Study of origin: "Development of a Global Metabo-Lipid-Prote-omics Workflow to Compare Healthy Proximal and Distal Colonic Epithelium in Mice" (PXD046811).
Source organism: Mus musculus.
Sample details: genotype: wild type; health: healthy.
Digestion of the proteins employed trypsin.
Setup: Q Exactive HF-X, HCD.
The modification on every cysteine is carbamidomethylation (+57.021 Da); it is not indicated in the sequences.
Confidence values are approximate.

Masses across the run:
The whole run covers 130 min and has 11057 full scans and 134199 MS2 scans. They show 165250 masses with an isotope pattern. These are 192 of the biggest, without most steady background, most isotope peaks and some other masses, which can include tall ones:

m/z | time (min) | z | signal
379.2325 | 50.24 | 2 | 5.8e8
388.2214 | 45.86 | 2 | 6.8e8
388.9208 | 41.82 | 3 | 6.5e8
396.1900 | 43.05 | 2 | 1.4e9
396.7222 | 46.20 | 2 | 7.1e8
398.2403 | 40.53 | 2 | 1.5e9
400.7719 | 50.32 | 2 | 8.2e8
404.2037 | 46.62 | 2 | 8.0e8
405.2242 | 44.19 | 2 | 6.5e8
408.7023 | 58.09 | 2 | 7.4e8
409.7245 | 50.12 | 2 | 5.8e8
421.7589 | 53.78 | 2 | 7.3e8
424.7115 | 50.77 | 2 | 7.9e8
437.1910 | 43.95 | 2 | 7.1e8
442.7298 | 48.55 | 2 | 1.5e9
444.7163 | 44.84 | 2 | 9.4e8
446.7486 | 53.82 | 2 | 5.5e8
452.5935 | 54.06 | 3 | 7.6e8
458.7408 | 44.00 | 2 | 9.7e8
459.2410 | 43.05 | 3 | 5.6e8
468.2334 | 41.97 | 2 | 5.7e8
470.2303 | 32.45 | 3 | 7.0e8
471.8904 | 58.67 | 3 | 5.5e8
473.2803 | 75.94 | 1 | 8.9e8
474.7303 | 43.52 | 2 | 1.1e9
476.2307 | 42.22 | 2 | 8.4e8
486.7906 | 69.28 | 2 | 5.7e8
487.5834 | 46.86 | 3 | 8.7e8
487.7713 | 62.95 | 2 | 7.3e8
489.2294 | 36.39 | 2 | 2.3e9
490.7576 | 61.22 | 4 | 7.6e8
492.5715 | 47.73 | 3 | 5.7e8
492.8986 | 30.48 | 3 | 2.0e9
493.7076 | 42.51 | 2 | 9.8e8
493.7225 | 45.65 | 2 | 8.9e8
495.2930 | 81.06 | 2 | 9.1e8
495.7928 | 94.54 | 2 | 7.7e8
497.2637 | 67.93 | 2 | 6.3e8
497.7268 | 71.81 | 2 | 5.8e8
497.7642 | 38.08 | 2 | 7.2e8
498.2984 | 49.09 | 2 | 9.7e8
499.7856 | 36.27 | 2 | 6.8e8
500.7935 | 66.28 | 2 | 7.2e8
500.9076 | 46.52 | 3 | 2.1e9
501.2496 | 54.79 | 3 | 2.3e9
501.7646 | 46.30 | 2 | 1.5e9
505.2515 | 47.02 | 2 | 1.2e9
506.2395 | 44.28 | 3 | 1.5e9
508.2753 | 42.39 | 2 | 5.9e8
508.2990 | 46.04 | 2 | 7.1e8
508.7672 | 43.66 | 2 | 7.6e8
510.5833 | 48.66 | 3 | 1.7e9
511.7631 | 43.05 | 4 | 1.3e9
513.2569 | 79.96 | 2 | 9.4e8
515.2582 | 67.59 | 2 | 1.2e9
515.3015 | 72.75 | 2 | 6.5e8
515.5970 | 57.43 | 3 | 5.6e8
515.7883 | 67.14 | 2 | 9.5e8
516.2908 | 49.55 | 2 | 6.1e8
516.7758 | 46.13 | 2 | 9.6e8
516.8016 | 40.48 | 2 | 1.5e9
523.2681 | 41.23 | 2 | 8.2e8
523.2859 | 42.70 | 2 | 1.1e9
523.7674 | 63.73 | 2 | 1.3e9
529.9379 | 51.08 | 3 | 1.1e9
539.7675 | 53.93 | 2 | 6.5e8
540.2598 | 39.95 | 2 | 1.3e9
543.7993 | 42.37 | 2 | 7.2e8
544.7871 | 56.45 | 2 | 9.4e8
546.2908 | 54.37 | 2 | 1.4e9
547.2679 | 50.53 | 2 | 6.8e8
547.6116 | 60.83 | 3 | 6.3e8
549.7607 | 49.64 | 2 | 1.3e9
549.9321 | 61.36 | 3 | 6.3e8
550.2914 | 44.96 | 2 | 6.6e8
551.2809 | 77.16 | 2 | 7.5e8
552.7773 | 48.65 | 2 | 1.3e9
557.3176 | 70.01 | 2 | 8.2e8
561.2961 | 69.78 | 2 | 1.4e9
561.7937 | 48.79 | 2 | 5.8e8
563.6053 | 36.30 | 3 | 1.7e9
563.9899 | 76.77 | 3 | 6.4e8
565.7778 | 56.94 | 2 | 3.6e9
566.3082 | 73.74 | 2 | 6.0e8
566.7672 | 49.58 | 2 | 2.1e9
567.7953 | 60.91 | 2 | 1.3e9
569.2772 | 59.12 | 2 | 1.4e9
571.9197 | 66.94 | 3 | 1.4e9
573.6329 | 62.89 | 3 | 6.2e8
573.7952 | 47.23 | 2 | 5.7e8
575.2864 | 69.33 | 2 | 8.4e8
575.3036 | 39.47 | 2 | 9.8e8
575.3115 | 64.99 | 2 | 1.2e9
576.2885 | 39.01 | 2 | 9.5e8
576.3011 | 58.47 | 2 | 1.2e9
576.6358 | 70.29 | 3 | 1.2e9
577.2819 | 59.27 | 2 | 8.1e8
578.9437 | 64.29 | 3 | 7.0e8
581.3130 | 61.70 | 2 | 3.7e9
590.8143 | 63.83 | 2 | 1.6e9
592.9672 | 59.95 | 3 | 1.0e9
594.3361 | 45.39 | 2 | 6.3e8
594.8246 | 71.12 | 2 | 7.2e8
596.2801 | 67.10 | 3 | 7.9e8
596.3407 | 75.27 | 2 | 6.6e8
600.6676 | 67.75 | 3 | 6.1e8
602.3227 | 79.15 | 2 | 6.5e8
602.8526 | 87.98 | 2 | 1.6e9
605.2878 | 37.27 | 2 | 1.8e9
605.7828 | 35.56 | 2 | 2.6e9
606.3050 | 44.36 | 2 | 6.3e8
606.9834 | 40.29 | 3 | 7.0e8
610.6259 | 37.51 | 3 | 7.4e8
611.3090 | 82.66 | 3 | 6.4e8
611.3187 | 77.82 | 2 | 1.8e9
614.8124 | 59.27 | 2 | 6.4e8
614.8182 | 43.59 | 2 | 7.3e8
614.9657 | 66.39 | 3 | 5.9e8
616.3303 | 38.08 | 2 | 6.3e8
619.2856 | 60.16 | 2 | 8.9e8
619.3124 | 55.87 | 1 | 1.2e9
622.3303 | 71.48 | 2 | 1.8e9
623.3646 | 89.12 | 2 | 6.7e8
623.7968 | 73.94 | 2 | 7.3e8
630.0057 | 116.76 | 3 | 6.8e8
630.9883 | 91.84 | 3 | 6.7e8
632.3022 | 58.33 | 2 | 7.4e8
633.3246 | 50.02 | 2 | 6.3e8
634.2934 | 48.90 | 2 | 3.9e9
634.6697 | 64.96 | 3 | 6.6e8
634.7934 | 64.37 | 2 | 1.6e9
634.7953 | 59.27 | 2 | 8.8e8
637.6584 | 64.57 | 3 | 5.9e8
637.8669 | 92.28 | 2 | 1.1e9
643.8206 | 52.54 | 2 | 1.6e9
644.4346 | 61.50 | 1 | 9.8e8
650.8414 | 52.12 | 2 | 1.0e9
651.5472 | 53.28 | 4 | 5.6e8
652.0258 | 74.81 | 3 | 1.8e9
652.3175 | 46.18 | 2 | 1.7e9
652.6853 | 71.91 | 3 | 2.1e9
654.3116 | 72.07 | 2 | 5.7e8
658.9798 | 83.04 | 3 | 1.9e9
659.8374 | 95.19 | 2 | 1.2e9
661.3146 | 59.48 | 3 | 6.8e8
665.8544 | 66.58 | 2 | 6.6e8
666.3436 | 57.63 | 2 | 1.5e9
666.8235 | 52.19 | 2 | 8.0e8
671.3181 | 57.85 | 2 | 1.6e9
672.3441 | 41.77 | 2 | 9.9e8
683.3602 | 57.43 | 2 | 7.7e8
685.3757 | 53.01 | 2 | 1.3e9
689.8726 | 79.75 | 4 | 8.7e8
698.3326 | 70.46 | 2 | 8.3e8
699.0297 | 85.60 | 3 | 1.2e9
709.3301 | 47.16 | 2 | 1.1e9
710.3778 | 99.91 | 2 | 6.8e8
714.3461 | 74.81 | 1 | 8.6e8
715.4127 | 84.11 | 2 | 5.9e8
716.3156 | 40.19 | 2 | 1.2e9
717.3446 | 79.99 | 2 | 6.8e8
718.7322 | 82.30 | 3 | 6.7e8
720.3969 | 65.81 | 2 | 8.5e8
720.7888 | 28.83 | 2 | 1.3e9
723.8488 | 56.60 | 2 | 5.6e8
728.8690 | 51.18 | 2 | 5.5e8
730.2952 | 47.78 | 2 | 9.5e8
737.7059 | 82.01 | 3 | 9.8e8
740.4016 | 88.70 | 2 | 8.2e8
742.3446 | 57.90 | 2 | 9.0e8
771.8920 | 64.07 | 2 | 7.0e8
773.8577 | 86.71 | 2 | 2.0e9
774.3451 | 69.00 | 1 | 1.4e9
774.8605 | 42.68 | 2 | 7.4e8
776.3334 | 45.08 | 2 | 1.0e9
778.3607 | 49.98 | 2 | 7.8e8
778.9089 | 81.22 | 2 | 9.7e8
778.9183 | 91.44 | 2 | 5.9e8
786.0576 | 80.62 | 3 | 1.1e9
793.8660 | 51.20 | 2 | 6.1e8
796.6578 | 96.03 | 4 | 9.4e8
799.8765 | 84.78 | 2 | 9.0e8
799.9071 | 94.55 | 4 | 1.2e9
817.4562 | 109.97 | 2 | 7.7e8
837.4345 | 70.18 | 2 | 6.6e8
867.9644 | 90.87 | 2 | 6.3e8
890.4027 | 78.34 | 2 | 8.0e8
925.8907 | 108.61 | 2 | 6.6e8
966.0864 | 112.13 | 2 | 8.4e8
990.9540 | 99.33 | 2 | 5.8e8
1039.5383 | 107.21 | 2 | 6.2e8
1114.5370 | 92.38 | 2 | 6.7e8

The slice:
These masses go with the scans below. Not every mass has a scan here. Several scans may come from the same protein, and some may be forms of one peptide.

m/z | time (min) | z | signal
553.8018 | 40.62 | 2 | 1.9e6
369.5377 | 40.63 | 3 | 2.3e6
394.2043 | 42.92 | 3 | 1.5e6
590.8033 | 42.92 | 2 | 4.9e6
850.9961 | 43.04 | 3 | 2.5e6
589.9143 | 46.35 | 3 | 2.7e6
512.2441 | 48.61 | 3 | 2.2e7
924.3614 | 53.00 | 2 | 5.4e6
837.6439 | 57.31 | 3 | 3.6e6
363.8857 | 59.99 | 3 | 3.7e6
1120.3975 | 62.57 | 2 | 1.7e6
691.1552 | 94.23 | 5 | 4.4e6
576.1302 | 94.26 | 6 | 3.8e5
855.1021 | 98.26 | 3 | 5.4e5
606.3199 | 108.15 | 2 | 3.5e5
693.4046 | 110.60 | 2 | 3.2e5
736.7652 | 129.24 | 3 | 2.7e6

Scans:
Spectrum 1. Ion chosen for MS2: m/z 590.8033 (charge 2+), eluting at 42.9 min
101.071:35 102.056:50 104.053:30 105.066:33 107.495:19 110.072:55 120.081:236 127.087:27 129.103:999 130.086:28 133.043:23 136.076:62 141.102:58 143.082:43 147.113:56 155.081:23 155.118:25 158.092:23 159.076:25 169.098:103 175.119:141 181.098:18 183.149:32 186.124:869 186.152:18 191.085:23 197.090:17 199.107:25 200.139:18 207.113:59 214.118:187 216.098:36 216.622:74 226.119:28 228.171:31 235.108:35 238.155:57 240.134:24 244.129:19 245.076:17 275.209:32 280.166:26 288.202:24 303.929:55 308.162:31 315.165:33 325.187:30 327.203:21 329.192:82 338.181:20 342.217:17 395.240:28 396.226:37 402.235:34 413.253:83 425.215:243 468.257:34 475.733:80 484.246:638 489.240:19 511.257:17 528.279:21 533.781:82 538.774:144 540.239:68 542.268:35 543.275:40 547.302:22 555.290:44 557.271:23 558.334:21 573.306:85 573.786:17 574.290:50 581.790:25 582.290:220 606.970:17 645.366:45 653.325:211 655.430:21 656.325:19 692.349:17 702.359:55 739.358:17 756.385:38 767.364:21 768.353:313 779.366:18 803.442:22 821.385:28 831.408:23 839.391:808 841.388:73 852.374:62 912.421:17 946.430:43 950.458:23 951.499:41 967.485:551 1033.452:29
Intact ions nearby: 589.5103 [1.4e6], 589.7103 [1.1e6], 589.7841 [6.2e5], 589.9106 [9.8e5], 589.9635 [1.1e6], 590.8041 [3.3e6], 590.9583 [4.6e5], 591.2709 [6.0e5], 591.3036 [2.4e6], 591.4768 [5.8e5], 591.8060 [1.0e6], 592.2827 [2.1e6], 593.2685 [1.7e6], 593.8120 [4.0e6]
Proposed peptides:
1. NVKADIDSYR (prob. 99%)
Fragment matches: 136.076 [immonium Y], 158.092 [y_1-NH3], 175.119 [y_1], 186.124 [a_2], 197.090 [b_2-NH3], 200.139 [KA internal], 214.118 [b_2], 228.171 [VK internal], 315.165 [KAD internal], 325.187 [b_3-NH3], 338.181 [y_2], 342.217 [b_3], 395.240 [b_4-H2O], 396.226 [b_4-NH3], 413.253 [b_4], 425.215 [y_3], 475.733 [y_8-NH3(2+)], 484.246 [y_8(2+)], 511.257 [b_5-NH3], 528.279 [b_5], 533.781 [y_9(2+)], 540.239 [y_4], 582.290 [parent-NH3(2+)], 653.325 [y_5], 739.358 [b_7-NH3], 756.385 [b_7], 768.353 [y_6], 821.385 [y_7-H2O], 839.391 [y_7], 950.458 [y_8-NH3], 967.485 [y_8]

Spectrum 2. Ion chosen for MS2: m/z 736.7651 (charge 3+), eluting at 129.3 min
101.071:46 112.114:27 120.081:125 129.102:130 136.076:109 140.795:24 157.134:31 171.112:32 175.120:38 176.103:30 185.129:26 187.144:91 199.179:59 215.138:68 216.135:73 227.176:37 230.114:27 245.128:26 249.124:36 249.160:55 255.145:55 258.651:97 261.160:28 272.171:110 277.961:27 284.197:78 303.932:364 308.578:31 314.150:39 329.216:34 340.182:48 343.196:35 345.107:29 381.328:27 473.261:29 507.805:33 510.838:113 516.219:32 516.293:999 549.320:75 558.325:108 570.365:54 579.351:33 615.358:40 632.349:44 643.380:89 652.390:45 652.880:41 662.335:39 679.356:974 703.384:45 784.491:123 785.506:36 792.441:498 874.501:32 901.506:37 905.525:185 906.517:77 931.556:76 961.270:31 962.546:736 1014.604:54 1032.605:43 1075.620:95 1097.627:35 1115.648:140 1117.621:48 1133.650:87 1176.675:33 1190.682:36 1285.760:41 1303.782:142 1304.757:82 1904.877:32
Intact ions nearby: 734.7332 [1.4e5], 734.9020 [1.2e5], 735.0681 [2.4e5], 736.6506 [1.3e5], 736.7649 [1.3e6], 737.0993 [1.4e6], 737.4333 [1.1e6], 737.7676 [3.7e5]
Proposed peptides:
1. SKLIQTIFTTIGLLYPFPR (prob. 99%)
Fragment matches: 101.071 [immonium Q], 120.081 [immonium F], 136.076 [immonium Y], 171.112 [IG internal], 175.120 [y_1], 187.144 [TI-CO internal], 199.179 [LI-CO internal], 215.138 [TI internal], 216.135 [b_2], 227.176 [LI internal], 230.114 [QT internal], 245.128 [PF internal], 249.124 [FT internal], 255.145 [y_2-NH3], 258.651 [y_4(2+)], 261.160 [IF internal], 272.171 [y_2], 284.197 [IGL internal], 329.216 [b_3], 340.182 [y_5(2+)], 343.196 [IQT internal], 473.261 [y_8-NH3(2+)], 507.805 [b_9-H2O(2+)], 516.293 [y_4], 558.325 [b_10-H2O(2+)], 570.365 [b_5], 615.358 [b_11-NH3(2+)], 643.380 [b_12-H2O(2+)], 652.390 [b_12(2+)], 662.335 [y_5-NH3], 679.356 [y_5], 784.491 [b_7], 792.441 [y_6], 905.525 [y_7], 931.556 [b_8], 962.546 [y_8], 1014.604 [b_9-H2O], 1032.605 [b_9], 1075.620 [y_9], 1115.648 [b_10-H2O], 1133.650 [b_10], 1176.675 [y_10], 1285.760 [b_12-H2O], 1303.782 [b_12]

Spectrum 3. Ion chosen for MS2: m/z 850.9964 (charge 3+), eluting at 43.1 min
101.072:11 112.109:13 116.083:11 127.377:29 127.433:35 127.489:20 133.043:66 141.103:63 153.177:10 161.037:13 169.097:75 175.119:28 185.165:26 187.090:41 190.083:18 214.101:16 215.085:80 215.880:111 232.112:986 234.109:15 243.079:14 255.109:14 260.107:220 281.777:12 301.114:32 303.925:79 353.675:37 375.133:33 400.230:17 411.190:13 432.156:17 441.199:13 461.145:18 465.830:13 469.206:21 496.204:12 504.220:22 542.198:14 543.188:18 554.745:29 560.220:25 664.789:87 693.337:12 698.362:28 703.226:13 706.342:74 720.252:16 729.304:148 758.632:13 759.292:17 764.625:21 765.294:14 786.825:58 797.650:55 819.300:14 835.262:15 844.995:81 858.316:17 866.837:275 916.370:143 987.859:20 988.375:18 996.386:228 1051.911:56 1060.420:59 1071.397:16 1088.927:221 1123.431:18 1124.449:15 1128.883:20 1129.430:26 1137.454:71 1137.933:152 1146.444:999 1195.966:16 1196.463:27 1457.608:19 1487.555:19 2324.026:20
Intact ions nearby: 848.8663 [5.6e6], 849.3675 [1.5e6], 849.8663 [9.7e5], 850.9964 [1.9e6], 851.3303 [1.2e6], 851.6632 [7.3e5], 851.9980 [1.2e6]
Proposed peptides:
1. CVN[Deamidated]GQCVCDEGYTGEDCSQRR (prob. 99%)
Fragment matches: 101.072 [immonium Q], 133.043 [a_1], 175.119 [y_1], 232.112 [a_2], 260.107 [b_2], 301.114 [N[Deamidated]GQ internal], 353.675 [y_5(2+)], 375.133 [b_3], 411.190 [y_6(2+)], 432.156 [b_4], 461.145 [N[Deamidated]GQC internal], 504.220 [y_8(2+)], 542.198 [b_5-H2O], 543.188 [b_5-NH3], 554.745 [y_9(2+)], 560.220 [b_5], 664.789 [y_11(2+)], 703.226 [b_6-NH3], 706.342 [y_5], 720.252 [b_6], 729.304 [y_12(2+)], 764.625 [y_19(3+)], 786.825 [y_13(2+)], 797.650 [y_20(3+)], 844.995 [parent-H2O(3+)], 858.316 [y_14-NH3(2+)], 866.837 [y_14(2+)], 916.370 [y_15(2+)], 996.386 [y_16(2+)], 1051.911 [y_17-NH3(2+)], 1060.420 [y_17(2+)], 1088.927 [y_18(2+)], 1137.933 [y_19-NH3(2+)], 1146.444 [y_19(2+)], 1195.966 [y_20(2+)], 1196.463 [y_20(2+) iso1], 1457.608 [y_12]

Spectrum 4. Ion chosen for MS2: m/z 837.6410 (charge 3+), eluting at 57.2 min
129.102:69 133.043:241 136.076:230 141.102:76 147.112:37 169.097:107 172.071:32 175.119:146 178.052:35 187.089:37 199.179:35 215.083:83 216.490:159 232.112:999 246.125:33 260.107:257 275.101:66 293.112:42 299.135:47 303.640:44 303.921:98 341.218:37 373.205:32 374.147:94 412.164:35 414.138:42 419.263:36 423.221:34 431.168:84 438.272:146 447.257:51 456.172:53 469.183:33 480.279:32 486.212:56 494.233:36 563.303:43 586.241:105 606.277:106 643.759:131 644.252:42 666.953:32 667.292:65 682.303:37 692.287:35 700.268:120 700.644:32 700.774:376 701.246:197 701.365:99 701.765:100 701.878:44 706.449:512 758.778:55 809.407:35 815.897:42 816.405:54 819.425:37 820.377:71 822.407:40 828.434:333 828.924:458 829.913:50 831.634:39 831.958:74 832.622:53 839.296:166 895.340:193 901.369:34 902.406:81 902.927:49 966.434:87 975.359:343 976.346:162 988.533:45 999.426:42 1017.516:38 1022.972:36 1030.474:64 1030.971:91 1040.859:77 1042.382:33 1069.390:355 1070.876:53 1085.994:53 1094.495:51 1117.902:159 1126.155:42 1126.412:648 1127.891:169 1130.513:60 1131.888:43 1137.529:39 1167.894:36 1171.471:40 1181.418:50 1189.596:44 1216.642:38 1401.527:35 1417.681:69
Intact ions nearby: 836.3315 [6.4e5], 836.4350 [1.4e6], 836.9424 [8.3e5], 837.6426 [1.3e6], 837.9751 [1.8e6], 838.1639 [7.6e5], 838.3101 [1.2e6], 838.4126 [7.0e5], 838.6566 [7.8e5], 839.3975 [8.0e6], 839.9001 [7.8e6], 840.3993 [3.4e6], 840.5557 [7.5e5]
Proposed peptides:
1. CVNGMCICDDDYTGEDCRDR (prob. 99%)
Fragment matches: 133.043 [a_1], 136.076 [immonium Y], 172.071 [NG internal], 175.119 [y_1], 232.112 [a_2], 260.107 [b_2], 303.640 [y_4(2+)], 374.147 [b_3], 414.138 [b_4-NH3], 431.168 [b_4], 586.241 [y_9(2+)], 606.277 [y_4], 643.759 [y_10(2+)], 758.778 [y_12(2+)], 831.634 [parent-H2O(3+)], 831.958 [parent-NH3(3+)], 895.340 [y_14(2+)], 975.359 [y_15(2+)], 1040.859 [y_16(2+)], 1069.390 [y_17(2+)], 1117.902 [y_18-NH3(2+)], 1126.412 [y_18(2+)], 1171.471 [y_9], 1401.527 [y_11]

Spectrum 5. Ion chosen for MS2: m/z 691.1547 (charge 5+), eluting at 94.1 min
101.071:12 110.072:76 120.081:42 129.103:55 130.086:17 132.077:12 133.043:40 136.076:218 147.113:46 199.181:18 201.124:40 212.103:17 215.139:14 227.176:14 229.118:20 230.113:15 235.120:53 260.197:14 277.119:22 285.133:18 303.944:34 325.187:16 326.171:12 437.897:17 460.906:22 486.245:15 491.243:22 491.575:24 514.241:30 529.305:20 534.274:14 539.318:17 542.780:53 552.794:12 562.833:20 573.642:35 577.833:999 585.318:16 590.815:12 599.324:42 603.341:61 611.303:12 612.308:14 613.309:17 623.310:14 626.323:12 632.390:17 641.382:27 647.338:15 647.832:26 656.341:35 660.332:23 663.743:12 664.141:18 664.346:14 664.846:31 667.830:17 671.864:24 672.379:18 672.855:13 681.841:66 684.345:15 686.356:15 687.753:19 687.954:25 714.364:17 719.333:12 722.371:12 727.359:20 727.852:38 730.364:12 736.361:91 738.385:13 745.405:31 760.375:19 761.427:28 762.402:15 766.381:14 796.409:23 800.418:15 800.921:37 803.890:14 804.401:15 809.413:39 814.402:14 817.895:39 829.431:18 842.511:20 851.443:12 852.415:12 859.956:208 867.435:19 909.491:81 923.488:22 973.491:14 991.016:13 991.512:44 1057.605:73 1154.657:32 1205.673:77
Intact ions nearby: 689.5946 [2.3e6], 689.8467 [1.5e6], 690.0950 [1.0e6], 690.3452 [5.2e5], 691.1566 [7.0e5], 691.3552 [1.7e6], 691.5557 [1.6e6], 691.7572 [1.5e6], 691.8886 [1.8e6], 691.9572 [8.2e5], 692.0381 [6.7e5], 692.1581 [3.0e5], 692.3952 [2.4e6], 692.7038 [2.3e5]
Proposed peptides:
1. HPPENGKPNILNCYVTQFHPPHIEIQMLK (prob. 99%)
Fragment matches: 101.071 [immonium Q], 110.072 [immonium H], 120.081 [immonium F], 129.103 [y_1-H2O], 130.086 [y_1-NH3], 133.043 [immonium C(cam)], 136.076 [immonium Y], 147.113 [y_1], 199.181 [IL-CO internal], 201.124 [VT internal], 212.103 [PN internal], 227.176 [IL internal], 230.113 [TQ internal], 235.120 [b_2], 260.197 [y_2], 285.133 [FH internal], 325.187 [PNI internal], 437.897 [b_12(3+)], 486.245 [b_9(2+)], 491.243 [b_13(3+)], 491.575 [b_13(3+) iso1], 514.241 [TQFH internal], 534.274 [b_10-NH3(2+)], 542.780 [b_10(2+)], 573.642 [y_14(3+)], 590.815 [b_11-NH3(2+)], 599.324 [b_11(2+)], 603.341 [y_10(2+)], 612.308 [b_16(3+)], 632.390 [y_5], 647.338 [b_12-H2O(2+)], 647.832 [b_12-NH3(2+)], 656.341 [b_12(2+)], 663.743 [y_28(5+)], 671.864 [y_11(2+)], 687.753 [parent-NH3(5+)], 687.954 [parent-NH3(5+) iso1], 714.364 [y_17(3+)], 727.359 [b_13-H2O(2+)], 727.852 [b_13-NH3(2+)], 736.361 [b_13(2+)], 745.405 [y_12(2+)], 760.375 [b_7], 761.427 [y_6], 800.418 [y_13-H2O(2+)], 800.921 [y_13-NH3(2+)], 814.402 [b_21(3+)], 817.895 [b_14(2+)], 851.443 [y_14-NH3(2+)], 859.956 [y_14(2+)], 867.435 [b_15(2+)], 909.491 [y_15(2+)], 991.016 [y_16(2+)], 1205.673 [y_10]

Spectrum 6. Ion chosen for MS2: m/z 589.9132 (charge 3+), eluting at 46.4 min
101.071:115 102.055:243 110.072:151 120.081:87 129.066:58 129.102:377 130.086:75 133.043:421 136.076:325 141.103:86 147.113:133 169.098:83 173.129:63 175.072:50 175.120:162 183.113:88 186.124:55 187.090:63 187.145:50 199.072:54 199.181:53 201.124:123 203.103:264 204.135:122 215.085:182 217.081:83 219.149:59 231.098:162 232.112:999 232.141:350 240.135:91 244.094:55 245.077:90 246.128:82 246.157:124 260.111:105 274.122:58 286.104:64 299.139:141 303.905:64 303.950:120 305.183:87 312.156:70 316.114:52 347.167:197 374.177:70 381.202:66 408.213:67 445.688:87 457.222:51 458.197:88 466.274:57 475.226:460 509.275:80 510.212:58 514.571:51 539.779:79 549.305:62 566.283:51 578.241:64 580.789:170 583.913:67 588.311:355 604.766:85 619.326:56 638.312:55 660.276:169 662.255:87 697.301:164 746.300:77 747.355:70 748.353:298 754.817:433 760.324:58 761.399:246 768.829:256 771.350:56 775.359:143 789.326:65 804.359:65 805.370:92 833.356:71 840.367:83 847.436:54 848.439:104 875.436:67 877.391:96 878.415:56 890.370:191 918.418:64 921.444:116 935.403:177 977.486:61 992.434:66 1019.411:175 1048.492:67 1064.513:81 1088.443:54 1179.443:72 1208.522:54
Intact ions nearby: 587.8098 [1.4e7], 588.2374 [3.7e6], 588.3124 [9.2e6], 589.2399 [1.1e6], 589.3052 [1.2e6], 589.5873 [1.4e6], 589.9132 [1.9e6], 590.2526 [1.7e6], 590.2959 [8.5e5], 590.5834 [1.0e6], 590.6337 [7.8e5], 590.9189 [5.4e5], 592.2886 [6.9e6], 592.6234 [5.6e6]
Proposed peptides:
1. CVN[Deamidated]GQCICHEGFTGK (prob. 99%)
Fragment matches: 101.071 [immonium Q], 102.055 [immonium E], 110.072 [immonium H], 120.081 [immonium F], 129.102 [y_1-H2O], 130.086 [y_1-NH3], 133.043 [a_1], 147.113 [y_1], 186.124 [y_2-H2O], 204.135 [y_2], 232.112 [a_2], 260.111 [b_2], 305.183 [y_3], 509.275 [y_5], 583.913 [parent-H2O(3+)], 604.766 [y_10(2+)], 638.312 [y_6], 660.276 [y_11-NH3(2+)], 697.301 [y_12(2+)], 746.300 [y_13-NH3(2+)], 754.817 [y_13(2+)], 804.359 [y_14(2+)], 935.403 [y_8], 1048.492 [y_9], 1208.522 [y_10]

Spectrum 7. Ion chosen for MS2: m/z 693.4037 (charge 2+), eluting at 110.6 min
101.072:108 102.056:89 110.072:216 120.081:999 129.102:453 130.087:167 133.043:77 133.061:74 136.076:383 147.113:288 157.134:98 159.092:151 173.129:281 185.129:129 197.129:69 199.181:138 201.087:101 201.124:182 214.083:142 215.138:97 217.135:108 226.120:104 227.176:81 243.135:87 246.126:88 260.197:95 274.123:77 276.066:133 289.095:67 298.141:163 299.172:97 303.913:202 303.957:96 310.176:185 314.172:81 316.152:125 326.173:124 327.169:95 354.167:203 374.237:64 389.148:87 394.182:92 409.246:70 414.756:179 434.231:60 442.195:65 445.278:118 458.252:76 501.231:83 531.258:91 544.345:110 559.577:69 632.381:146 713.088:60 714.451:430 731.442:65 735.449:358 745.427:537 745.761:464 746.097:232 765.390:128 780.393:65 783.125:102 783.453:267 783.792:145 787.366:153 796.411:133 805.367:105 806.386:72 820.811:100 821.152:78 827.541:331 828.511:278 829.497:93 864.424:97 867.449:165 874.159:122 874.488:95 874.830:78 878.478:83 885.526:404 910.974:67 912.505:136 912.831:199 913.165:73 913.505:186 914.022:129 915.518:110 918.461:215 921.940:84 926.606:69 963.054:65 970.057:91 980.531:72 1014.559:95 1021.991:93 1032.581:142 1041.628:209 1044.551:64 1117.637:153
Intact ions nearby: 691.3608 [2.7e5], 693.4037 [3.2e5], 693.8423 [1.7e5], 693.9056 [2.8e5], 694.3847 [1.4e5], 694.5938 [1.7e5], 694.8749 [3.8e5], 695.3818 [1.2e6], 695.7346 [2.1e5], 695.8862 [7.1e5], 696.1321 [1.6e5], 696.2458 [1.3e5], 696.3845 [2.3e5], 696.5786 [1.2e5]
Proposed peptides:
1. GSSIDVLGIVANLK (prob. 90%)
Fragment matches: 129.102 [y_1-H2O], 130.087 [y_1-NH3], 147.113 [y_1], 214.083 [b_3-H2O], 260.197 [y_2], 327.169 [b_4-H2O], 374.237 [y_3], 442.195 [b_5-H2O], 445.278 [y_4], 544.345 [y_5], 714.451 [y_7], 827.541 [y_8], 926.606 [y_9], 1041.628 [y_10]

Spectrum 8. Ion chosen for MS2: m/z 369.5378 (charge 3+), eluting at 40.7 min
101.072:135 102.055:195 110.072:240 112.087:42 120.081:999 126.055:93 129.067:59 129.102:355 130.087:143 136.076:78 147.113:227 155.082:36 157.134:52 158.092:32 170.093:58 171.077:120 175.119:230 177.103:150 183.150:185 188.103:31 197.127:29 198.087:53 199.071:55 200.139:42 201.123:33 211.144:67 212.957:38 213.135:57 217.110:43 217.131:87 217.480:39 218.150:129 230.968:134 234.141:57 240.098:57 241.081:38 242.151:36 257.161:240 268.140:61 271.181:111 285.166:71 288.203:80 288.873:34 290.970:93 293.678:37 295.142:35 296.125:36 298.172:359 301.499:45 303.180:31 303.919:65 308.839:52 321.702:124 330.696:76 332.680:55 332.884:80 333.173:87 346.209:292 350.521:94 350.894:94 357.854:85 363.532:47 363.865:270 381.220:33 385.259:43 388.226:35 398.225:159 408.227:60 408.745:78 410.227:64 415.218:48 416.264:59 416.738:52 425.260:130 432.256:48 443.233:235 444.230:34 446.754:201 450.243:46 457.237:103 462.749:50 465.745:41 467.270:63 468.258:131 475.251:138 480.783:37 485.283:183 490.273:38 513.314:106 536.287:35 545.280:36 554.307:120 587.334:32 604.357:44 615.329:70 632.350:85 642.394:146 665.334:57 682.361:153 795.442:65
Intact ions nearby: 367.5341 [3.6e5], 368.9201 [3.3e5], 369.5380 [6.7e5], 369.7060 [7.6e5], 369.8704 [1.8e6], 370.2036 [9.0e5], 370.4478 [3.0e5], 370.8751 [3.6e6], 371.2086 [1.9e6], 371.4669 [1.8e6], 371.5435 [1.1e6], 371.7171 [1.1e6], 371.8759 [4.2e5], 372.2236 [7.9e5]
Proposed peptides:
1. QRLSFEGAAK (prob. 99%)
Fragment matches: 101.072 [a_1], 102.055 [immonium E], 112.087 [immonium R-NH3], 120.081 [immonium F], 129.102 [y_1-H2O], 130.087 [y_1-NH3], 147.113 [y_1], 200.139 [y_2-H2O], 201.123 [y_2-NH3], 218.150 [y_2], 234.141 [b_4-H2O(2+)], 268.140 [b_2-NH3], 285.166 [b_2], 346.209 [y_4], 363.532 [parent-H2O(3+)], 363.865 [parent-NH3(3+)], 457.237 [y_5-H2O], 467.270 [b_4-H2O], 468.258 [b_4-NH3], 475.251 [y_5], 485.283 [b_4], 604.357 [a_5], 615.329 [b_5-NH3], 632.350 [b_5]

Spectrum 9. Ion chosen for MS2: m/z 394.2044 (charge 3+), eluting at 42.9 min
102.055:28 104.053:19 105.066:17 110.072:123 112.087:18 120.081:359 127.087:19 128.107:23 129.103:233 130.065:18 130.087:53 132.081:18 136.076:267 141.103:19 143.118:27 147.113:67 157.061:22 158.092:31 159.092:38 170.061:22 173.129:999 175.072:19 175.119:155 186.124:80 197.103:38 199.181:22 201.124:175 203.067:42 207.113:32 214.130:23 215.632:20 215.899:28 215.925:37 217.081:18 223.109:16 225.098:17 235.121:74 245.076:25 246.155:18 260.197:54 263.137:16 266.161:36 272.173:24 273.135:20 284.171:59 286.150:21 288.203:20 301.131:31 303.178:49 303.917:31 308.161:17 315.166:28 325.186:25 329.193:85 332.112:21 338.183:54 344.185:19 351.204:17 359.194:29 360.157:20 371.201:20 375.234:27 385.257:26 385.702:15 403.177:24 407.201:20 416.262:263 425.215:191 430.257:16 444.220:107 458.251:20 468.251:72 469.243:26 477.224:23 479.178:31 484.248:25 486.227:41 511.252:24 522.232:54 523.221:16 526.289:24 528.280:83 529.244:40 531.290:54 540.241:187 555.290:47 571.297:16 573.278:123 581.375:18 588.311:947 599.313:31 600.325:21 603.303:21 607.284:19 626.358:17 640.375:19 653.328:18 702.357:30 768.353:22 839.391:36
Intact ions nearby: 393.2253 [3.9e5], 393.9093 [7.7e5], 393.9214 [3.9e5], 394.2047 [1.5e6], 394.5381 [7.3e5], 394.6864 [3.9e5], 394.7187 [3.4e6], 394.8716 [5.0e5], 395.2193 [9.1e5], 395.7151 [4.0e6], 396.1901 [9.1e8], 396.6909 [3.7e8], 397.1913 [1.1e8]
Same neutral mass as scan 1, at another charge and at about the same time. Shared peaks include scan 1's y_1, y_2, y_3, y_4, y_5, y_6, y_7 and y_8(2+).
Proposed peptides:
1. NVKADIDSYR (prob. 99%)
Fragment matches: 112.087 [immonium R-NH3], 136.076 [immonium Y], 158.092 [y_1-NH3], 175.119 [y_1], 186.124 [a_2], 325.186 [b_3-NH3], 338.183 [y_2], 407.201 [y_3-H2O], 425.215 [y_3], 484.248 [y_8(2+)], 511.252 [b_5-NH3], 522.232 [y_4-H2O], 528.280 [b_5], 540.241 [y_4], 653.328 [y_5], 768.353 [y_6], 839.391 [y_7]
Looks chimeric with: SIGDLGAR (2+, m/z 394.72): 201.124 [b_2], 246.155 [y_2], 303.178 [y_3], 416.262 [y_4], 531.290 [y_5], 588.311 [y_6]

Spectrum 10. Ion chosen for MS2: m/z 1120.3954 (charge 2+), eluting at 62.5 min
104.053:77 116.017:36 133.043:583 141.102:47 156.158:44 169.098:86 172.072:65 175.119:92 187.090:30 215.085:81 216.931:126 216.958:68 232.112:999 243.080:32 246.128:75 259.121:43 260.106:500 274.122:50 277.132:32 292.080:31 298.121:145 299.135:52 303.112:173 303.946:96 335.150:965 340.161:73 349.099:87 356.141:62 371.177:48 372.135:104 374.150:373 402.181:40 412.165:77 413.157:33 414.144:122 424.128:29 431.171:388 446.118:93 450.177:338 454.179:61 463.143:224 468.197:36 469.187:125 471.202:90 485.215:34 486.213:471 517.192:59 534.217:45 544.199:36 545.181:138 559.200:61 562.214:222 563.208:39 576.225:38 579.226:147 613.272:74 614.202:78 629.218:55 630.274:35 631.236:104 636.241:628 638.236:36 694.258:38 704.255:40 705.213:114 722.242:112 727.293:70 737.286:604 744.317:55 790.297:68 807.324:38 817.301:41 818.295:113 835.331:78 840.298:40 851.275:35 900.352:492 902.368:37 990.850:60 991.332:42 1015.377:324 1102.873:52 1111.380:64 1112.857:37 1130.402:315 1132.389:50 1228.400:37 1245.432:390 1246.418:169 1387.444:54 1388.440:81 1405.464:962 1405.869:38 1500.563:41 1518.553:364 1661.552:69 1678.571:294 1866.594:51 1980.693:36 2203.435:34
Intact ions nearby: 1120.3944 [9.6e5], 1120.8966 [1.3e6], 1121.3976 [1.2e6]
Against scan 4, the neutral mass is about 271.12 Da lighter. Shared peaks include that scan's b_2, b_3, b_4 and y_1. Shifted by that mass, divided by the ion's charge: that scan's y_4 to 335.150 (y_2 here), y_9 to 900.352 (y_7 here), y_11 to 1130.402 (y_9 here), y_18(2+) to 990.850 (y_16(2+) here).
Proposed peptides:
1. CVNGMCICDDDYTGEDCR (prob. 99%)
Fragment matches: 104.053 [immonium M], 133.043 [a_1], 172.072 [NG internal], 175.119 [y_1], 232.112 [a_2], 246.128 [CI-CO internal], 260.106 [b_2], 274.122 [CI internal], 292.080 [MC internal], 303.112 [NGM internal], 335.150 [y_2], 349.099 [GMC internal], 356.141 [b_3-H2O], 374.150 [b_3], 402.181 [VNGM internal], 413.157 [b_4-H2O], 414.144 [b_4-NH3], 431.171 [b_4], 450.177 [y_3], 463.143 [NGMC internal], 534.217 [a_5], 544.199 [b_5-H2O], 545.181 [b_5-NH3], 562.214 [b_5], 579.226 [y_4], 636.241 [y_5], 705.213 [b_6-NH3], 722.242 [b_6], 737.286 [y_6], 818.295 [b_7-NH3], 835.331 [b_7], 900.352 [y_7], 990.850 [y_16(2+)], 1015.377 [y_8], 1111.380 [parent-H2O(2+)], 1130.402 [y_9], 1228.400 [y_10-NH3], 1245.432 [y_10], 1387.444 [y_11-H2O], 1388.440 [y_11-NH3], 1405.464 [y_11], 1518.553 [y_12], 1661.552 [b_14], 1678.571 [y_13], 1980.693 [y_16]

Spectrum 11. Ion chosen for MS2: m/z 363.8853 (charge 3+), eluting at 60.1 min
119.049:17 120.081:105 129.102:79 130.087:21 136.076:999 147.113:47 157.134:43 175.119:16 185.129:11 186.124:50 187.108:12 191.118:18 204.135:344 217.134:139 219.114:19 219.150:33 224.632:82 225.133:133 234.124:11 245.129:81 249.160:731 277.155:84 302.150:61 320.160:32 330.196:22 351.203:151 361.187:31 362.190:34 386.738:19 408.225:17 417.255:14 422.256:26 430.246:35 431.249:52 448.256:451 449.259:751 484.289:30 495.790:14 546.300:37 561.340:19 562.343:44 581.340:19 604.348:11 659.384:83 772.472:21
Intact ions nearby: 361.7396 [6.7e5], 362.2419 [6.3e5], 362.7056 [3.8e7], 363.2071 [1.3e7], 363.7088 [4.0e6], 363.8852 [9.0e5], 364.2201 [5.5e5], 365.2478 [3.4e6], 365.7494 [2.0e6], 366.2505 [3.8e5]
Proposed peptides:
1. VFAILENKR (prob. 99%)
Fragment matches: 120.081 [immonium F], 175.119 [y_1], 219.150 [a_2], 330.196 [y_5(2+)], 386.738 [y_6(2+)], 417.255 [y_3], 422.256 [y_7(2+)], 449.259 [b_8-H2O(2+)], 495.790 [y_8(2+)], 546.300 [y_4], 659.384 [y_5], 772.472 [y_6]
Looks chimeric with: LRVDPVNFK (3+, m/z 363.21): 147.113 [y_1], 408.225 [y_3], 484.289 [b_4], 581.340 [b_5], 604.348 [y_5]

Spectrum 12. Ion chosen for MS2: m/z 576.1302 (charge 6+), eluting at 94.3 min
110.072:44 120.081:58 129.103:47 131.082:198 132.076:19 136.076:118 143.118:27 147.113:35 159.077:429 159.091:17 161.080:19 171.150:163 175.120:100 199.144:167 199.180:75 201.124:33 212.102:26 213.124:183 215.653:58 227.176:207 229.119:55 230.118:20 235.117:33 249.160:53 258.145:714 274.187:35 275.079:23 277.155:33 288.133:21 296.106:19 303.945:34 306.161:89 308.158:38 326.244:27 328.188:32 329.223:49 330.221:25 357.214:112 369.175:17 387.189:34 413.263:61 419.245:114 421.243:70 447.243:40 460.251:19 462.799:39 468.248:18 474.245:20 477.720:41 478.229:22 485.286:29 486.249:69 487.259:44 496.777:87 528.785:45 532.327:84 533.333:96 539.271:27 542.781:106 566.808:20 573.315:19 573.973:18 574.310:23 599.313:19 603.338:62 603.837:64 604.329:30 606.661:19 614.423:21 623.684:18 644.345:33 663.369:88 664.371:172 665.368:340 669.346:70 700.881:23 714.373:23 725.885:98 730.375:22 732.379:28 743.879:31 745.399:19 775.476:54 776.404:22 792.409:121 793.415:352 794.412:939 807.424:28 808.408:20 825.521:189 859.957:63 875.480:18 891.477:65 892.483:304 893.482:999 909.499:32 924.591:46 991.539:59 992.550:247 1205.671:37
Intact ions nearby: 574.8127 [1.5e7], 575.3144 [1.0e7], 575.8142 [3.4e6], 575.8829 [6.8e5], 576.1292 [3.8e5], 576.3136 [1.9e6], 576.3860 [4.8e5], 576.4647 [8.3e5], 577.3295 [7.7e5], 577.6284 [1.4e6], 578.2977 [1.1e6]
The same neutral mass as scan 5, in a different charge state and at about the same time. The peaks in common include scan 5's b_11(2+), y_1, y_10, y_10(2+), y_12(2+), y_14(2+), y_15(2+) and y_17(3+).
Proposed peptides:
1. HPPENGKPNILNCYVTQFHPPHIEIQMLK (prob. 90%)
Fragment matches: 110.072 [immonium H], 120.081 [immonium F], 129.103 [y_1-H2O], 136.076 [immonium Y], 147.113 [y_1], 235.117 [b_2], 288.133 [b_5(2+)], 477.720 [b_9-NH3(2+)], 542.781 [b_10(2+)], 599.313 [b_11(2+)], 603.338 [y_10(2+)], 603.837 [y_10(2+) iso1], 606.661 [y_15(3+)], 714.373 [y_17(3+)], 745.399 [y_12(2+)], 859.957 [y_14(2+)], 909.499 [y_15(2+)], 1205.671 [y_10]
Looks chimeric with: SAVVEMLIMR (2+, m/z 574.81): 159.077 [b_2], 175.120 [y_1], 258.145 [b_3], 306.161 [y_2], 357.214 [b_4], 419.245 [y_3], 532.327 [y_4], 663.369 [y_5], 792.409 [y_6], 891.477 [y_7]

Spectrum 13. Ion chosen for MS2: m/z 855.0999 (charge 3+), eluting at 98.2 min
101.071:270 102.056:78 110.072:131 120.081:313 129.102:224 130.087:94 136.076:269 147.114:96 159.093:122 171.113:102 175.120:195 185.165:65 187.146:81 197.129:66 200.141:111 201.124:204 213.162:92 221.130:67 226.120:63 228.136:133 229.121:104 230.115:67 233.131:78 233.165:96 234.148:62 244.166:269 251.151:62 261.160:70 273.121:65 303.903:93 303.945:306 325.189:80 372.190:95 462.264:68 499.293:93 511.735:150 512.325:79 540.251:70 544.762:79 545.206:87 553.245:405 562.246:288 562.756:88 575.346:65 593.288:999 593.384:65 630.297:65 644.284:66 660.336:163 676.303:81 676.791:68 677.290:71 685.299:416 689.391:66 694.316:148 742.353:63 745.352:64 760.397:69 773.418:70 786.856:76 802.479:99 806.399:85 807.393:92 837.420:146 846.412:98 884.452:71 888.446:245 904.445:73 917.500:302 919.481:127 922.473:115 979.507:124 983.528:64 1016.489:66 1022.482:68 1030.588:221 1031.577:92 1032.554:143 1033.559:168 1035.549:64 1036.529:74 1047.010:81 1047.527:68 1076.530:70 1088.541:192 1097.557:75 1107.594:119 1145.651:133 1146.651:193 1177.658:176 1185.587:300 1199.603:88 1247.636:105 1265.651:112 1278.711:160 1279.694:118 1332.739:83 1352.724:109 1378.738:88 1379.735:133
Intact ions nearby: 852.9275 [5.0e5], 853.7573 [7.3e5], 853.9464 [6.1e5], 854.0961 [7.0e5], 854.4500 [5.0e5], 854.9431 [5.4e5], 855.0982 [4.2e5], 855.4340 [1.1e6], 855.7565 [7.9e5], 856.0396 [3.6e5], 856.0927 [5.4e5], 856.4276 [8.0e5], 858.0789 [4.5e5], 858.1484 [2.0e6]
Proposed peptides:
1. ELDLSHNLLTELPPCAGPSGSSLR (prob. 90%)
Fragment matches: 102.056 [a_1], 110.072 [immonium H], 175.120 [y_1], 226.120 [AGP internal], 372.190 [y_8-NH3(2+)], 462.264 [y_4], 544.762 [y_11(2+)], 593.288 [y_12(2+)], 760.397 [y_8], 904.445 [b_8-H2O], 922.473 [b_8], 979.507 [b_18(2+)], 1035.549 [b_9], 1047.010 [y_20(2+)], 1088.541 [y_11], 1185.587 [y_12], 1247.636 [b_11-H2O], 1265.651 [b_11], 1378.738 [b_12], 1379.735 [b_12 iso1]

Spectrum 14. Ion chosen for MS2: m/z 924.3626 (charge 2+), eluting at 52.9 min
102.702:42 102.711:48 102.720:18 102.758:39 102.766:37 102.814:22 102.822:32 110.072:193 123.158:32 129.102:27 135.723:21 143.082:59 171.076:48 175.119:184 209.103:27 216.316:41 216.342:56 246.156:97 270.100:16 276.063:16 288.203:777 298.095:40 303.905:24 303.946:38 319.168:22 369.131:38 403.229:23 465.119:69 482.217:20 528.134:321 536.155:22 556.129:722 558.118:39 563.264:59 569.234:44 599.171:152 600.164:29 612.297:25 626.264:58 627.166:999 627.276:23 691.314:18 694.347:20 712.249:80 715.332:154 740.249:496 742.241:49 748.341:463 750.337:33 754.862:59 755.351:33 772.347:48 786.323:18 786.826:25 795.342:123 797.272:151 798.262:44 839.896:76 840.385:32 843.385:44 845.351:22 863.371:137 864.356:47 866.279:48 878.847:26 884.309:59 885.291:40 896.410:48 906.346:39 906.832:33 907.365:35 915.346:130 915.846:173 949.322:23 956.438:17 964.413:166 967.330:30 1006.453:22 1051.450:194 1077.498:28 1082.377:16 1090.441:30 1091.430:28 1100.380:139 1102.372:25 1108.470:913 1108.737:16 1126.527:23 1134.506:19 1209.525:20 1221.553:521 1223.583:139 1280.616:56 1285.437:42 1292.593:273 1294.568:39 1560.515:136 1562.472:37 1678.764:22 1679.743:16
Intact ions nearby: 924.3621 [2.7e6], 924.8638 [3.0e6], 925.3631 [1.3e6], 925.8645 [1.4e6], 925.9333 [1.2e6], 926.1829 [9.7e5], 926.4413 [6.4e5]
Proposed peptides: no confident match

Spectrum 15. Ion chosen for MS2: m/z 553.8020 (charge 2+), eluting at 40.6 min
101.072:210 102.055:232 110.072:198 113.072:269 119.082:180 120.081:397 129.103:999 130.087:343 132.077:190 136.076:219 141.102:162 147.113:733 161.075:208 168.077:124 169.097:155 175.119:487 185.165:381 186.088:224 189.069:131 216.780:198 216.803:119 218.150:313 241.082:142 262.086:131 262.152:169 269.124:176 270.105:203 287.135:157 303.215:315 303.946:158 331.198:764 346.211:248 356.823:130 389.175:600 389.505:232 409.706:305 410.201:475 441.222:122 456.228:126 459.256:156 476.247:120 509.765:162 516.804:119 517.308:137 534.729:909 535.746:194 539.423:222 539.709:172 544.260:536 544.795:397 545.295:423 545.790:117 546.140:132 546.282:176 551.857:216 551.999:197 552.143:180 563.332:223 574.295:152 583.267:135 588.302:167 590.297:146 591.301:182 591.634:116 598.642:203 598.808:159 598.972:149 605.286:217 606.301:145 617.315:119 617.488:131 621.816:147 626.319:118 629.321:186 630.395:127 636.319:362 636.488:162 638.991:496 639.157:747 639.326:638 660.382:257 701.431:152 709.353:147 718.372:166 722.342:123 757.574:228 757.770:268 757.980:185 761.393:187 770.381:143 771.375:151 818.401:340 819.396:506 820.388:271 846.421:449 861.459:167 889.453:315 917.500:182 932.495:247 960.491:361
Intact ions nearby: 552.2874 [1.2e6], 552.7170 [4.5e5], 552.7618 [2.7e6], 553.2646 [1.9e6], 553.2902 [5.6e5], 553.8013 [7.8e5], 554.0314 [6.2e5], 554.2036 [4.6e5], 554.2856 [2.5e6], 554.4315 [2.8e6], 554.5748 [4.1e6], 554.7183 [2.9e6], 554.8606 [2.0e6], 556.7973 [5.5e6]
The same neutral mass as scan 8, at another charge and at about the same time. Recurring here: that scan's y_1, y_2 and y_4.
Proposed peptides:
1. QRLSFEGAAK (prob. 98%)
Fragment matches: 101.072 [a_1], 102.055 [immonium E], 120.081 [immonium F], 129.103 [y_1-H2O], 130.087 [y_1-NH3], 147.113 [y_1], 218.150 [y_2], 346.211 [y_4], 544.795 [parent-H2O(2+)], 545.295 [parent-H2O(2+) iso1], 709.353 [y_7], 761.393 [b_6], 861.459 [a_8], 889.453 [b_8], 932.495 [a_9], 960.491 [b_9]

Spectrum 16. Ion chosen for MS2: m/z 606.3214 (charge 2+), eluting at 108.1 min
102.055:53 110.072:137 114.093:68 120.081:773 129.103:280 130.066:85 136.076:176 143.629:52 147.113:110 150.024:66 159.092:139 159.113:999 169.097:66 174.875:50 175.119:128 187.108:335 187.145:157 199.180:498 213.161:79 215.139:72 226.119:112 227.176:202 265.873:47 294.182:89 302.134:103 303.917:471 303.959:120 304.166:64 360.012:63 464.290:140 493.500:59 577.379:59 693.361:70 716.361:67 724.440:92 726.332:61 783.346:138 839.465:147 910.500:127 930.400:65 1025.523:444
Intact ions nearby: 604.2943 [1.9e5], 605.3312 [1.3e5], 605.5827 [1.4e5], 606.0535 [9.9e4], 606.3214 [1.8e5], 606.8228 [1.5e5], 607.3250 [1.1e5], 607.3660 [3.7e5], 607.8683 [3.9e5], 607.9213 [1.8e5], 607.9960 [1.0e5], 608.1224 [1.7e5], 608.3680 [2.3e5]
Proposed peptides:
1. SVDADFLGLFK (prob. 99%)
Fragment matches: 120.081 [immonium F], 129.103 [y_1-H2O], 147.113 [y_1], 159.113 [a_2], 169.097 [b_2-H2O], 187.108 [b_2], 294.182 [y_2], 302.134 [b_3], 464.290 [y_4], 577.379 [y_5], 724.440 [y_6], 839.465 [y_7], 910.500 [y_8], 1025.523 [y_9]

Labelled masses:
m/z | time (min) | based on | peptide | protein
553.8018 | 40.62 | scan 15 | QRLSFEGAAK | Cenpv
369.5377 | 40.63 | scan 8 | QRLSFEGAAK | Cenpv
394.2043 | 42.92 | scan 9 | NVKADIDSYR | Tnc
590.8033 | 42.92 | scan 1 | NVKADIDSYR | Tnc
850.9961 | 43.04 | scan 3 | CVN[Deamidated]GQCVCDEGYTGEDCSQRR | Tnc
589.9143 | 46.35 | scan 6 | CVN[Deamidated]GQCICHEGFTGK | Tnc
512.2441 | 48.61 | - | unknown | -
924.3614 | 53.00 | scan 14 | unknown | -
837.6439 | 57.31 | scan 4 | CVNGMCICDDDYTGEDCRDR | Tnc
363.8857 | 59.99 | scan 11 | VFAILENKR | Tnc
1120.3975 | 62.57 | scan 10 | CVNGMCICDDDYTGEDCR | Tnc
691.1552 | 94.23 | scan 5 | HPPENGKPNILNCYVTQFHPPHIEIQMLK | B2m
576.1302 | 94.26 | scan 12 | HPPENGKPNILNCYVTQFHPPHIEIQMLK | B2m
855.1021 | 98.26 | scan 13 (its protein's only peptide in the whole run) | ELDLSHNLLTELPPCAGPSGSSLR | Lrrn4 (rests on one peptide)
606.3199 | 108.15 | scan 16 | SVDADFLGLFK | Crybg1
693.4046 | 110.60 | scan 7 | GSSIDVLGIVANLK | Crybg1
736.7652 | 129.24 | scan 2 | SKLIQTIFTTIGLLYPFPR | Tnc

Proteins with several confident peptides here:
- Scans 1, 2, 3, 4, 6, 9, 10 and 11: 7 peptides of Tenascin (Tnc, Q80YX1). These scans cover residues 418-438, 480-499, 542-556, 692-700, 915-924 and 1873-1891 of its 2110 residues.
- Scans 7 and 16: 2 peptides of Crystallin beta-gamma domain containing 1 (Crybg1, A0A0G2JG52). These scans cover residues 1324-1334 and 1677-1690 of its 2065 residues.